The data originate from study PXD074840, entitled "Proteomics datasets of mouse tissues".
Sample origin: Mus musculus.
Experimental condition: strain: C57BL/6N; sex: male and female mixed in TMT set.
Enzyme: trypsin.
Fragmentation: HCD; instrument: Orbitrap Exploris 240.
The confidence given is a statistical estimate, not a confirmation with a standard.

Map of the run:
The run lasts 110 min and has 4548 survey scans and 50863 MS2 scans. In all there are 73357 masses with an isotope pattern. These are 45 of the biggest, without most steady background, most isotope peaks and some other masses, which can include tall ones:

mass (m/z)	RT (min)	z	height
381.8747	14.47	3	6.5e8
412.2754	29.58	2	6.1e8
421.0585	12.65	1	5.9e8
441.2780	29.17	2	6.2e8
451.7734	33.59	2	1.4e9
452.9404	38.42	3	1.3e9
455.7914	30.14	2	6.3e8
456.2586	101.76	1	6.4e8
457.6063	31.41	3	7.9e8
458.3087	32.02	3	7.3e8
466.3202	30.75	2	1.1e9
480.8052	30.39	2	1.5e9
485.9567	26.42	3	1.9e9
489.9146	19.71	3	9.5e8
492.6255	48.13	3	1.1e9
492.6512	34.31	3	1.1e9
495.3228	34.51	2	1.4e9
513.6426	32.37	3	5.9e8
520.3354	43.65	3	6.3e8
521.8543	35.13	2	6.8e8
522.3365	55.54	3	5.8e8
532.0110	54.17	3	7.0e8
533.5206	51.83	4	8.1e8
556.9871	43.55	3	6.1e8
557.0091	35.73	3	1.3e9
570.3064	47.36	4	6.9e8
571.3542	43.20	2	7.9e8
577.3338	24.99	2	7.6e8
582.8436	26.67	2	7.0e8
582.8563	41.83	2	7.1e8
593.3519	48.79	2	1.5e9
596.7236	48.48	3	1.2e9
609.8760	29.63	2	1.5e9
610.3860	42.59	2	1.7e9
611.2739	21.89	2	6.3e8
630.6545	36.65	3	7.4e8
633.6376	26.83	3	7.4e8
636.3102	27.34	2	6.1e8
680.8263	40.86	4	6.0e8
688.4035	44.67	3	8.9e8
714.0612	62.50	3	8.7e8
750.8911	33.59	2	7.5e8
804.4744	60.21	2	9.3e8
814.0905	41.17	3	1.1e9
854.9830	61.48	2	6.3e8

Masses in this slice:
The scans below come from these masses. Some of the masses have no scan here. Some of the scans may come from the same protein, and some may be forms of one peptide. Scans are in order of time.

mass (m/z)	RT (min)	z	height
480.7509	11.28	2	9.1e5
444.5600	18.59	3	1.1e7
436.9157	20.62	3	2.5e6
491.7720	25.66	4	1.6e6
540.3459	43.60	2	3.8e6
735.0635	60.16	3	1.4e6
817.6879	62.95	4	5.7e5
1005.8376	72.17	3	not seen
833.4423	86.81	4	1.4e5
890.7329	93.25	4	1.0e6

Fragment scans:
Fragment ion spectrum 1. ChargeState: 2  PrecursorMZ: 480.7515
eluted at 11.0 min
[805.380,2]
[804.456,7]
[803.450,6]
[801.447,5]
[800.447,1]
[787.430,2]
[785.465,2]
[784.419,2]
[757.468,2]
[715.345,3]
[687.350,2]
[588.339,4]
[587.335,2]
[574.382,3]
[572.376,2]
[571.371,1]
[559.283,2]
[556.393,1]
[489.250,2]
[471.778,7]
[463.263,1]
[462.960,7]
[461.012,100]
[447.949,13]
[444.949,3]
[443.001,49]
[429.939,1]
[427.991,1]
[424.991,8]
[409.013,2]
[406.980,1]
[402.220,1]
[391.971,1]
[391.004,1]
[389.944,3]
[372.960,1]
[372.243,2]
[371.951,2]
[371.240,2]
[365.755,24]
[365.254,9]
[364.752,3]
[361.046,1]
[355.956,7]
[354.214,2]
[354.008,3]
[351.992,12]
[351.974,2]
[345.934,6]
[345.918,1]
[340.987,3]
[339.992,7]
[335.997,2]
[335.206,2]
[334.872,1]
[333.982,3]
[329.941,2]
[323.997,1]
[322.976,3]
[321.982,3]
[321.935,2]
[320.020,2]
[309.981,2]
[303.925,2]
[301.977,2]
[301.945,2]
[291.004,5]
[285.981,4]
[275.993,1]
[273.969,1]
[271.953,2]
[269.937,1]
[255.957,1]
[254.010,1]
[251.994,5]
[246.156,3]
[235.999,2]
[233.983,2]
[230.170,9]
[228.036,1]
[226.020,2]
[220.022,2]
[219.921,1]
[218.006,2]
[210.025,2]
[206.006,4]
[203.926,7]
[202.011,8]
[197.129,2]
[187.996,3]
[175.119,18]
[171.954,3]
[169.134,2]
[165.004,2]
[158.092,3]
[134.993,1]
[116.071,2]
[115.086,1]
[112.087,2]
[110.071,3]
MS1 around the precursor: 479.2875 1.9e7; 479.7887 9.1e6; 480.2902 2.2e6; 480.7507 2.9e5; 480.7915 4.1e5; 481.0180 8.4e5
Proposed peptides:
1. [TMT6plex]-GDSPEAR: 0.30
2. other: 0.70
Labelled peaks: imm(R-NH3) = 112.09, y1-NH3 = 158.09, y1 = 175.12, tag ion = 230.17, y2 = 246.16, b2 = 402.22, b3 = 489.25, y5 = 559.28, a5 = 687.35, b5 = 715.35

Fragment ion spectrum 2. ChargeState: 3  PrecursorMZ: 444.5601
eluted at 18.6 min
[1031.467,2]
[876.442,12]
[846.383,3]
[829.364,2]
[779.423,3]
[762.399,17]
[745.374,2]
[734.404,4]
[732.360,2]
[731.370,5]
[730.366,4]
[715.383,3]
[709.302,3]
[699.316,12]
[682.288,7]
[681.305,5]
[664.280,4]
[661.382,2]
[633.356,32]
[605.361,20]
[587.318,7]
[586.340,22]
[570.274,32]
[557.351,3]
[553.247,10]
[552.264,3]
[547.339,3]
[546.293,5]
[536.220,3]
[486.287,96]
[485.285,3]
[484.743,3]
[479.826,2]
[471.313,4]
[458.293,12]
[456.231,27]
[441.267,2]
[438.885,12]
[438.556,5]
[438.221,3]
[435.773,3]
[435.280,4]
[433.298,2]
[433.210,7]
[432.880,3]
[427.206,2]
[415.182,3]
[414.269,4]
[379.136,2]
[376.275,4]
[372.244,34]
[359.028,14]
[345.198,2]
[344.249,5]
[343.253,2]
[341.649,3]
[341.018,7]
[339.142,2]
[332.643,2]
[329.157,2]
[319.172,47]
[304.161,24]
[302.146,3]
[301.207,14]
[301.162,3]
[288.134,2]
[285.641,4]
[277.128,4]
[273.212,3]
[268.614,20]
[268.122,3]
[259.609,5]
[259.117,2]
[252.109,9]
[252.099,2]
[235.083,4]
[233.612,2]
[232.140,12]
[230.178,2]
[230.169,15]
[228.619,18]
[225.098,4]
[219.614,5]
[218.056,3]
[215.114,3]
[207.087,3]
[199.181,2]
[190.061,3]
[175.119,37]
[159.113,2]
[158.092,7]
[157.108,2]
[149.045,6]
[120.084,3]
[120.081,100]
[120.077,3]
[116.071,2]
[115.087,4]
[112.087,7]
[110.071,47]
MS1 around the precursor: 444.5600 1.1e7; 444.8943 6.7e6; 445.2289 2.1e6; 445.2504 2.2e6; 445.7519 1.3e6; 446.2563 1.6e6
Proposed peptides:
1. [TMT6plex]-AANFENHSGR: 0.99
Labelled peaks: imm(H) = 110.07, imm(R-NH3) = 112.09, imm(F) = 120.08, y1-H2O = 157.11, y1-NH3 = 158.09, y1 = 175.12, HS-H2O internal = 207.09, y2-NH3 = 215.11, y4-H2O^2 = 219.61, HS internal = 225.10, y4^2 = 228.62, tag ion = 230.17, y2 = 232.14, NH internal = 252.11, a1 = 273.21, y5-NH3^2 = 277.13, y5^2 = 285.64, y3-H2O = 301.16, b1 = 301.21, y3-NH3 = 302.15, y3 = 319.17, NHS internal = 339.14, y6-NH3^2 = 341.65, a2 = 344.25, b2 = 372.24, y7-NH3^2 = 415.18, y4-H2O = 438.22, p-H2O^3 = 438.56, p-NH3^3 = 438.89, y4 = 456.23, a3 = 458.29, b3 = 486.29, y5-H2O = 552.26, y5-NH3 = 553.25, y5 = 570.27, a4 = 605.36, b4 = 633.36, y6-H2O = 681.31, y6-NH3 = 682.29, y6 = 699.32, a5 = 734.40, b5-NH3 = 745.37, b5 = 762.40, y7-NH3 = 829.36, y7 = 846.38, b6 = 876.44, y9 = 1031.47

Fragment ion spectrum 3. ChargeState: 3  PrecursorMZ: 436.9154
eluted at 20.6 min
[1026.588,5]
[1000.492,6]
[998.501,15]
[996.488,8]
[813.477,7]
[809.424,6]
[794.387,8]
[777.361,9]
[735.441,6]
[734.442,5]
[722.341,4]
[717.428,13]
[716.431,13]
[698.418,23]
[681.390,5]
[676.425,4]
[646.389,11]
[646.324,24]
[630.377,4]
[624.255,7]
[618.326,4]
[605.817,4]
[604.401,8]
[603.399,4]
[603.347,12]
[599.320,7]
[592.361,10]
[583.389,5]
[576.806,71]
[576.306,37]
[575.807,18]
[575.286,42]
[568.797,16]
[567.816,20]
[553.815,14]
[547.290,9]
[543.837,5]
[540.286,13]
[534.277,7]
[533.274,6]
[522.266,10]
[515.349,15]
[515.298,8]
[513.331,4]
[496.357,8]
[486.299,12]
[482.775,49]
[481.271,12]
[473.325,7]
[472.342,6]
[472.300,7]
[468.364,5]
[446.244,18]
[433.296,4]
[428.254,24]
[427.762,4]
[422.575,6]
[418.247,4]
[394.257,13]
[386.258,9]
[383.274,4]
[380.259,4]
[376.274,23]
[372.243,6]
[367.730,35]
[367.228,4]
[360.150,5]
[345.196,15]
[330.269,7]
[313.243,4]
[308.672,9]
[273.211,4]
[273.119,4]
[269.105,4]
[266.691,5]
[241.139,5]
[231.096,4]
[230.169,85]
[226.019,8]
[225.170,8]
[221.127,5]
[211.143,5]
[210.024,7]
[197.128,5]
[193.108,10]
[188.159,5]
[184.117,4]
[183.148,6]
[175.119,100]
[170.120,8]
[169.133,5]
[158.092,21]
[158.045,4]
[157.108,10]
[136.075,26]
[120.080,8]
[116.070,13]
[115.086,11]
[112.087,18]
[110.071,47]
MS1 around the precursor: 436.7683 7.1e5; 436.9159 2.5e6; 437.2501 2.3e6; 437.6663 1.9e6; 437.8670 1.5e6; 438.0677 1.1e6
Proposed peptides:
1. [TMT6plex]-DTEAMK[TMT6plex]R: 0.99
Labelled peaks: imm(R-NH3) = 112.09, y1-H2O = 157.11, y1-NH3 = 158.09, y1 = 175.12, tag ion = 230.17, y2^2 = 266.69, b1 = 345.20, y4^2 = 367.73, a2 = 418.25, b2 = 446.24, y6^2 = 482.78, y2-NH3 = 515.35, a3 = 547.29, b6^2 = 567.82, b3 = 575.29, a4 = 618.33, b4 = 646.32, y3-NH3 = 646.39, y4-NH3 = 717.43, b5 = 777.36

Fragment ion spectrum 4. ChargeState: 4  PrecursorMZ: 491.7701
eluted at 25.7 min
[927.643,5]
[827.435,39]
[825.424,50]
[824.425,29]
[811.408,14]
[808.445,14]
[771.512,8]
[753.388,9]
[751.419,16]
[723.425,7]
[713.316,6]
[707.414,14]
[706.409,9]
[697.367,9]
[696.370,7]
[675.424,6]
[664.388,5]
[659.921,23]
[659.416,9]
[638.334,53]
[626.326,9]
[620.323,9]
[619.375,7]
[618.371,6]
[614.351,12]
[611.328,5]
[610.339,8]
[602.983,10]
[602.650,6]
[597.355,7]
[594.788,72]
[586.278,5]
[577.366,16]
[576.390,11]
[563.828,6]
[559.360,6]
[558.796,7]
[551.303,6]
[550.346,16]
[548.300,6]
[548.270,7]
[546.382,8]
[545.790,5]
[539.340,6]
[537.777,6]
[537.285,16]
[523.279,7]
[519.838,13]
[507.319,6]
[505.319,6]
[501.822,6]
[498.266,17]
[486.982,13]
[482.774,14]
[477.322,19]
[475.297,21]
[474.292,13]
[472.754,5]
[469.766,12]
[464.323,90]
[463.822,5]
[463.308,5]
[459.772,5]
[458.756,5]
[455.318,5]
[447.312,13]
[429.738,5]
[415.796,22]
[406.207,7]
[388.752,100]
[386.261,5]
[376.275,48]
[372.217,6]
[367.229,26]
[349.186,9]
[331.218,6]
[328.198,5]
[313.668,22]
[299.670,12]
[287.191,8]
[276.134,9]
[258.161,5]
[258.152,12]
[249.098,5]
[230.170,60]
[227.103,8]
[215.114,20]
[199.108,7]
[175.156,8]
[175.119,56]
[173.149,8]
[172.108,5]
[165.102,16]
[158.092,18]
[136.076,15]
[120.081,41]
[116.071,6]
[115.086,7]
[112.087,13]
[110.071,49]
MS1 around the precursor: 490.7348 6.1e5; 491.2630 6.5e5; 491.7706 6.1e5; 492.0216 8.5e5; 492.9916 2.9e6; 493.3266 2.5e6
Proposed peptides:
1. [TMT6plex]-REVENSEDPK[TMT6plex]FR: 0.98
Labelled peaks: imm(R-NH3) = 112.09, imm(F) = 120.08, y1-NH3 = 158.09, y1 = 175.12, tag ion = 230.17, b2^2 = 258.16, b4^2 = 372.22, y4^2 = 388.75, b6^2 = 472.75, b7^2 = 537.29, y7-NH3^2 = 545.79, b10^3 = 548.30, b8-NH3^2 = 586.28, b8^2 = 594.79, b3-NH3 = 597.36, y8^2 = 611.33

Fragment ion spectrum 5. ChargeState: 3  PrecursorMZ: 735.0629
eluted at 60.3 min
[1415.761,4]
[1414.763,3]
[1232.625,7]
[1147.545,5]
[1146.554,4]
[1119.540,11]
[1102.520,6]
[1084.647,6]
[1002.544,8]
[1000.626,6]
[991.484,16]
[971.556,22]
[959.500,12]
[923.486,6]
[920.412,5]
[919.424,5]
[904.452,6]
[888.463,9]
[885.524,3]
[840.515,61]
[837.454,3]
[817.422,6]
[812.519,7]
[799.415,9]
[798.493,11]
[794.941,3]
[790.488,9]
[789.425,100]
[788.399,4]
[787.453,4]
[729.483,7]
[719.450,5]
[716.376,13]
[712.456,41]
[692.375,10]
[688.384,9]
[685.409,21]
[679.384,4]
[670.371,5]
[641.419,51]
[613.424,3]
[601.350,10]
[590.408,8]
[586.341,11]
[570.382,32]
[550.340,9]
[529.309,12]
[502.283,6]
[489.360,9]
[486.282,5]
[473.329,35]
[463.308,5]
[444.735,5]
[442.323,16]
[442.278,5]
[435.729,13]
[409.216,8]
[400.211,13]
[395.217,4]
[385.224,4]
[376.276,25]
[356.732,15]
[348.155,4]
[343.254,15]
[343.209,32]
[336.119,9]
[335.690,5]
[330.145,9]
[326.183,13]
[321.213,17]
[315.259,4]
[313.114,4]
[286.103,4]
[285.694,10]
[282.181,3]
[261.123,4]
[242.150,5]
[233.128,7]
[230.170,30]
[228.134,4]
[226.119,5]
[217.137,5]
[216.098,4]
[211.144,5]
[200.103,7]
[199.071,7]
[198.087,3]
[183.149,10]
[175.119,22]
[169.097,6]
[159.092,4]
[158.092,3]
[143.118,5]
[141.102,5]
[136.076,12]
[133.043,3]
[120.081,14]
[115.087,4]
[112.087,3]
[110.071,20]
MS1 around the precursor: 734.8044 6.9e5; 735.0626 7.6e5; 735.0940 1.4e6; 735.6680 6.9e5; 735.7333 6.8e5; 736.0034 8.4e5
Proposed peptides:
1. [TMT6plex]-LVQAAQMLQSDPYSVPAR: 0.99
Labelled peaks: imm(R-NH3) = 112.09, imm(Y) = 136.08, PA-CO internal = 141.10, y1-NH3 = 158.09, PA internal = 169.10, y1 = 175.12, QS-H2O internal = 198.09, QA internal = 200.10, QS internal = 216.10, VQ internal = 228.13, tag ion = 230.17, PY-CO internal = 233.13, LQ internal = 242.15, PY internal = 261.12, a1 = 315.26, y3-NH3 = 326.18, PYS-H2O internal = 330.15, y3 = 343.21, b1 = 343.25, PYS internal = 348.16, y7^2 = 395.22, y4 = 442.28, b2 = 442.32, y5 = 529.31, b3 = 570.38, a4 = 613.42, b4 = 641.42, y6 = 692.38, b5 = 712.46, y7 = 789.43, a6 = 812.52, b6 = 840.52, y8 = 904.45, b7 = 971.56, y9 = 991.48, b8 = 1084.65, y10-NH3 = 1102.52, y10 = 1119.54, y11 = 1232.63, b11 = 1414.76, b11 iso1 = 1415.76

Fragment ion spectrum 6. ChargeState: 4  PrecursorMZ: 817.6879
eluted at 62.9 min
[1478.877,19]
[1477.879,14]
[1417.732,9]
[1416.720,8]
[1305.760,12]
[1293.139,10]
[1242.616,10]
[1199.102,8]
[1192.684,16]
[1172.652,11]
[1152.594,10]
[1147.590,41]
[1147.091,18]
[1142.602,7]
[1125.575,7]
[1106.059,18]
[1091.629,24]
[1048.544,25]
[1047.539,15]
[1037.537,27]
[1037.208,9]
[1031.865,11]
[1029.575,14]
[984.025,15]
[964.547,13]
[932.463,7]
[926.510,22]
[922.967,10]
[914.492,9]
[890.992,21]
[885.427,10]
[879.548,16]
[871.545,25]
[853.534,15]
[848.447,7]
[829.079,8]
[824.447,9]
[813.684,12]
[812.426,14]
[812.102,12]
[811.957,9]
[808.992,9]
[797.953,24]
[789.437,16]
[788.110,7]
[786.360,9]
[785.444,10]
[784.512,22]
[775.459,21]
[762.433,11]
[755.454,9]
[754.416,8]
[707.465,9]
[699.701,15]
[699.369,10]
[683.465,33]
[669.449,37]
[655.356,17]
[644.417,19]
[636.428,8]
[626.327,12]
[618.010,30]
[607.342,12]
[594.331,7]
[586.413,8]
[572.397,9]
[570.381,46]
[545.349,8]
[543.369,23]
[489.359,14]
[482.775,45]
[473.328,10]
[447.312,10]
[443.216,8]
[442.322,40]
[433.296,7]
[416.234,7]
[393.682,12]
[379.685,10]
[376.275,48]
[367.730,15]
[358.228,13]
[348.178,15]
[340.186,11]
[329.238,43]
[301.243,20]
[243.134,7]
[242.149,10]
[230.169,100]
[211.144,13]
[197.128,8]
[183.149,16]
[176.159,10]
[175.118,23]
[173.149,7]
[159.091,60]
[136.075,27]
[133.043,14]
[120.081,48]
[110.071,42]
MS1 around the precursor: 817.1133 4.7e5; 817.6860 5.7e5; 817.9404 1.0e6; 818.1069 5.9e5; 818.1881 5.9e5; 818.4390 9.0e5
Against scan 3, the neutral mass is about 1959.00 Da heavier. Recurring here: that scan's y1, y4^2 and y6^2.
Proposed peptides:
1. [TMT6plex]-VLQLTSWDEDAWASK[TMT6plex]DTEAMK[TMT6plex]R: 0.99
Labelled peaks: imm(W) = 159.09, y1 = 175.12, tag ion = 230.17, a1 = 301.24, b1 = 329.24, y4^2 = 367.73, b2 = 442.32, y6^2 = 482.78, b3 = 570.38, y11^3 = 594.33, y12^3 = 618.01, b4 = 683.47, y14^3 = 699.37, y14^3 iso1 = 699.70, y9^2 = 762.43, b5 = 784.51, y10-NH3^2 = 789.44, y10^2 = 797.95, b6-H2O = 853.53, b6 = 871.55, y11^2 = 890.99, y12^2 = 926.51, y6 = 964.55, y13^2 = 984.03, y14^2 = 1048.54, y15^2 = 1106.06, b16^2 = 1152.59, b8 = 1172.65, y16^2 = 1199.10, y17^2 = 1242.62, y18^2 = 1293.14, b10 = 1416.72, b10 iso1 = 1417.73

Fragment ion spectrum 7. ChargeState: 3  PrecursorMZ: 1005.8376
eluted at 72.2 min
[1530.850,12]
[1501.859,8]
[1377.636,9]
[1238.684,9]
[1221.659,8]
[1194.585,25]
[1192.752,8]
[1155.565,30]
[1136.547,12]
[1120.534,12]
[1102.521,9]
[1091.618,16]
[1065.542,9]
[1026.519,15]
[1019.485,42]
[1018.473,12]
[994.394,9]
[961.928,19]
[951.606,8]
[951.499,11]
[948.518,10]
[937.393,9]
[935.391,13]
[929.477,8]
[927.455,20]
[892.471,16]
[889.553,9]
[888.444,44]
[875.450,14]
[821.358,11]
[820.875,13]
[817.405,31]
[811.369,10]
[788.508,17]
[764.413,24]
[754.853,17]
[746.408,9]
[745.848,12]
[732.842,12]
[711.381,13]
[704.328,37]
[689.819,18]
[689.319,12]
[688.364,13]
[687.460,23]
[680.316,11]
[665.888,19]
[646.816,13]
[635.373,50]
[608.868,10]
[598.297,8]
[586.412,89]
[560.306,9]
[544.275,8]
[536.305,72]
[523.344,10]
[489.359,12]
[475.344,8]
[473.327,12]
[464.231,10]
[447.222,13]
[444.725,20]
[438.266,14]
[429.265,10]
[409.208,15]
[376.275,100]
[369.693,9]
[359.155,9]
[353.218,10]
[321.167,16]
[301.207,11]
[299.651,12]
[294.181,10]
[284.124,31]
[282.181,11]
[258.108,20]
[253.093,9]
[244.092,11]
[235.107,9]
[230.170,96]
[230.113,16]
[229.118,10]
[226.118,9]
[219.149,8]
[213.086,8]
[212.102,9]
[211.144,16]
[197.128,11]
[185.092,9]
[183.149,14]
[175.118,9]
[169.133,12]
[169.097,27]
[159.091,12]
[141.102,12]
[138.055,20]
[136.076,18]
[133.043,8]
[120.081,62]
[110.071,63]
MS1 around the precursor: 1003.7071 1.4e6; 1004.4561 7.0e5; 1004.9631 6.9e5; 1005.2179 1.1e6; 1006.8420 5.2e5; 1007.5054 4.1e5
Proposed peptides:
1. [TMT6plex]-AQMQEAMTQEVSDVFSDTTTPIK[TMT6plex]: 0.99
Labelled peaks: imm(F) = 120.08, tag ion = 230.17, b1 = 301.21, TQE internal = 359.16, y1 = 376.28, b2 = 429.27, y2 = 489.36, b3 = 560.31, y3 = 586.41, y4 = 687.46, b4 = 688.36, y5 = 788.51, b5 = 817.41, y14-H2O^2 = 875.45, b6 = 888.44, y6 = 889.55, b7 = 1019.49, y8 = 1091.62, b8-H2O = 1102.52, b8 = 1120.53, y19-H2O^2 = 1155.57, y9-NH3 = 1221.66, y9 = 1238.68, b10 = 1377.64

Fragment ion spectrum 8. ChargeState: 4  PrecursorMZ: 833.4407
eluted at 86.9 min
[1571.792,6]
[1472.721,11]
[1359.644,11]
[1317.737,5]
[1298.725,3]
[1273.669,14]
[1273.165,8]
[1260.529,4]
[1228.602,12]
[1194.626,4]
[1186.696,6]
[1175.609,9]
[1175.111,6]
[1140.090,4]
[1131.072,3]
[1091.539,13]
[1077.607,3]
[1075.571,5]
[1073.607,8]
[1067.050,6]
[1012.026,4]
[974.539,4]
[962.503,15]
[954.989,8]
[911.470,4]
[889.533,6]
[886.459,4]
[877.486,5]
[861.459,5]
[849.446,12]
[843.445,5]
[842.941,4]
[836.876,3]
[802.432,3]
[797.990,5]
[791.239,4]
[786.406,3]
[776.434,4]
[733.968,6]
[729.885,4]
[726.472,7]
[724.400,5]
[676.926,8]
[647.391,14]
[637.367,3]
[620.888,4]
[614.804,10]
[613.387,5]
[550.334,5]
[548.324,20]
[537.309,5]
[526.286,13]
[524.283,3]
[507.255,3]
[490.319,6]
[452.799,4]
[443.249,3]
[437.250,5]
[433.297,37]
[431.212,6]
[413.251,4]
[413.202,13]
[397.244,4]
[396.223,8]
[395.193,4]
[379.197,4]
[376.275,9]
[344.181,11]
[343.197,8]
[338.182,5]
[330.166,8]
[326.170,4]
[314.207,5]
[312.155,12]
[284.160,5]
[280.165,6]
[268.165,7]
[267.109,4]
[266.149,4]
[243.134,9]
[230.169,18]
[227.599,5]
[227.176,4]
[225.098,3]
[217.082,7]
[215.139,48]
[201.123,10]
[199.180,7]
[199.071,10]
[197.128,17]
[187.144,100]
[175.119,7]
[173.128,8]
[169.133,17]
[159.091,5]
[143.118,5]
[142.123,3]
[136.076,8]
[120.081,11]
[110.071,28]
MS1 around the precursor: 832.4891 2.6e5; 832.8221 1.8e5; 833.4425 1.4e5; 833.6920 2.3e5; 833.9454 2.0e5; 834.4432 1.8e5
Proposed peptides:
1. TIESILEPVAQQISHLVIMHEEGEVDGK[TMT6plex]: 0.99
Labelled peaks: imm(H) = 110.07, SI-CO internal = 173.13, a2 = 187.14, b2-H2O = 197.13, ES-H2O internal = 199.07, IL-CO internal = 199.18, SI internal = 201.12, b2 = 215.14, ES internal = 217.08, SH internal = 225.10, IL internal = 227.18, tag ion = 230.17, IE internal = 243.13, y3-NH3^2 = 266.15, HE internal = 267.11, PVA internal = 268.17, IES-H2O internal = 312.16, SIL internal = 314.21, b3-H2O = 326.17, IES internal = 330.17, ISH internal = 338.18, b3 = 344.18, y1 = 376.28, PVAQ internal = 396.22, b4-H2O = 413.20, b4 = 431.21, y2 = 433.30, SHLV internal = 437.25, IESI internal = 443.25, PVAQQ internal = 524.28, b5-H2O = 526.29, y3 = 548.32, y9^2 = 614.80, PVAQQI internal = 637.37, y4 = 647.39, y5 = 776.43, y12^2 = 786.41, y13^2 = 842.94, y13^2 iso1 = 843.45, y14^2 = 911.47, y15^2 = 954.99, y7 = 962.50, y17-NH3^2 = 1067.05, y8 = 1091.54, y18-NH3^2 = 1131.07, y19^2 = 1175.11, y19^2 iso1 = 1175.61, y9 = 1228.60, y21^2 = 1273.17, y21^2 iso1 = 1273.67, y10 = 1359.64, y11 = 1472.72, y12 = 1571.79

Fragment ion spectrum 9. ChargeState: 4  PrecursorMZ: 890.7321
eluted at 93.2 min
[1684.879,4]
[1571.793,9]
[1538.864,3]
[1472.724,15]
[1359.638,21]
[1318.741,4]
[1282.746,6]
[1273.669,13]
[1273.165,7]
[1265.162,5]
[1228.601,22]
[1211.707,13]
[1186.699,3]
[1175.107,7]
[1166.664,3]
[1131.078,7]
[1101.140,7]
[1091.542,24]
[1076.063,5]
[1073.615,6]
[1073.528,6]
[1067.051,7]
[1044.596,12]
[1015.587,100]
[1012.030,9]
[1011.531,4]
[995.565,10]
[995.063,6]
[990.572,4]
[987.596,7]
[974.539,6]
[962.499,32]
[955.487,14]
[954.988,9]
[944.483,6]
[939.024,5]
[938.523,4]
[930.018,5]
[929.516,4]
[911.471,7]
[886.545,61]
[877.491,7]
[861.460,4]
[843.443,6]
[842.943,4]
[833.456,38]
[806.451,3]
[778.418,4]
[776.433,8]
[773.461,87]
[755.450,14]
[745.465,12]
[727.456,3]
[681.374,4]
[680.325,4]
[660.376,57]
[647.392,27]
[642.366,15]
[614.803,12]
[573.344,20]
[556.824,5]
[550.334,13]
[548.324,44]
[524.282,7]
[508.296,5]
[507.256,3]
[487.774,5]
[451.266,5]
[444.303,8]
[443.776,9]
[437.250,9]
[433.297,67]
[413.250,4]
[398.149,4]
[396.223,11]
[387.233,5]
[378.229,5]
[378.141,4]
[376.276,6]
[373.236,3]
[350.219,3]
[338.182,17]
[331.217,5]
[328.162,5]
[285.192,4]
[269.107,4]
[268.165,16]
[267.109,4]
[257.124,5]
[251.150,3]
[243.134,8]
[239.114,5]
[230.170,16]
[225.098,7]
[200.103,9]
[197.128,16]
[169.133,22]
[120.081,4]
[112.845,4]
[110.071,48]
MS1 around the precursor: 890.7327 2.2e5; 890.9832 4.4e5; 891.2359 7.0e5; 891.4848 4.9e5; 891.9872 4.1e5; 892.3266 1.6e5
Against scan 8, the neutral mass is about 229.17 Da heavier. Recurring here: scan 8's y10, y11, y12, y13^2, y14^2, y15^2, y19^2 and y21^2. Moved by the same mass: that scan's b2 to 444.30, b3 to 573.34, b4 to 660.38.
Proposed peptides:
1. [TMT6plex]-TIESILEPVAQQISHLVIMHEEGEVDGK[TMT6plex]: 0.99
Labelled peaks: imm(H) = 110.07, PV-CO internal = 169.13, PV internal = 197.13, AQ internal = 200.10, SH internal = 225.10, tag ion = 230.17, HE-CO internal = 239.11, IE internal = 243.13, HL internal = 251.15, QQ internal = 257.12, HE internal = 267.11, PVA internal = 268.17, MH internal = 269.11, AQQ internal = 328.16, b1 = 331.22, ISH internal = 338.18, HLV internal = 350.22, y1 = 376.28, PVAQ internal = 396.22, MHE internal = 398.15, y2 = 433.30, SHLV internal = 437.25, b2 = 444.30, ISHL internal = 451.27, PVAQQ internal = 524.28, y3 = 548.32, b3 = 573.34, y9^2 = 614.80, b4-H2O = 642.37, y4 = 647.39, b4 = 660.38, y10^2 = 680.33, a5 = 745.47, b5-H2O = 755.45, b5 = 773.46, y5 = 776.43, y6 = 833.46, y13^2 = 842.94, y13^2 iso1 = 843.44, b6 = 886.55, y14^2 = 911.47, b15-H2O^2 = 929.52, b15-H2O^2 iso1 = 930.02, b15^2 = 938.52, b15^2 iso1 = 939.02, y7-H2O = 944.48, y15^2 = 954.99, y15^2 iso1 = 955.49, y7 = 962.50, a7 = 987.60, b16^2 = 995.06, b16^2 iso1 = 995.57, y16^2 = 1011.53, y16^2 iso1 = 1012.03, b7 = 1015.59, b17^2 = 1044.60, y17-NH3^2 = 1067.05, y8-H2O = 1073.53, y8 = 1091.54, b18^2 = 1101.14, y18-NH3^2 = 1131.08, b19^2 = 1166.66, y19^2 = 1175.11, b9 = 1211.71, y9 = 1228.60, y21^2 = 1273.17, y21^2 iso1 = 1273.67, b10 = 1282.75, y10 = 1359.64, y11 = 1472.72, b12 = 1538.86, y12 = 1571.79, y13 = 1684.88

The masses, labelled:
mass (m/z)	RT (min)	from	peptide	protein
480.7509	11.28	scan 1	[TMT6plex]-GDSPEAR (only a guess)	Vcl, if the peptide is right
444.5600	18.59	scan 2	[TMT6plex]-AANFENHSGR	Vcl
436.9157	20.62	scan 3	[TMT6plex]-DTEAMK[TMT6plex]R	Vcl
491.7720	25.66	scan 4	[TMT6plex]-REVENSEDPK[TMT6plex]FR	Vcl
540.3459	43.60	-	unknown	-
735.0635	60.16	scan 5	[TMT6plex]-LVQAAQMLQSDPYSVPAR	Vcl
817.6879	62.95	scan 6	[TMT6plex]-VLQLTSWDEDAWASK[TMT6plex]DTEAMK[TMT6plex]R	Vcl
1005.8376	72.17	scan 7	[TMT6plex]-AQMQEAMTQEVSDVFSDTTTPIK[TMT6plex]	Vcl
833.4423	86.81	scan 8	TIESILEPVAQQISHLVIMHEEGEVDGK[TMT6plex]	Vcl
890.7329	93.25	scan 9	[TMT6plex]-TIESILEPVAQQISHLVIMHEEGEVDGK[TMT6plex]	Vcl

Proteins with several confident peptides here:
- Scans 2, 3, 4, 5, 6, 7, 8 and 9: 7 peptides of Vinculin (Vcl, Q64727). These scans cover residues 8-35, 88-105, 247-268, 585-607, 630-639 and 769-780 of its 1066 residues. Scan 1 may belong here too.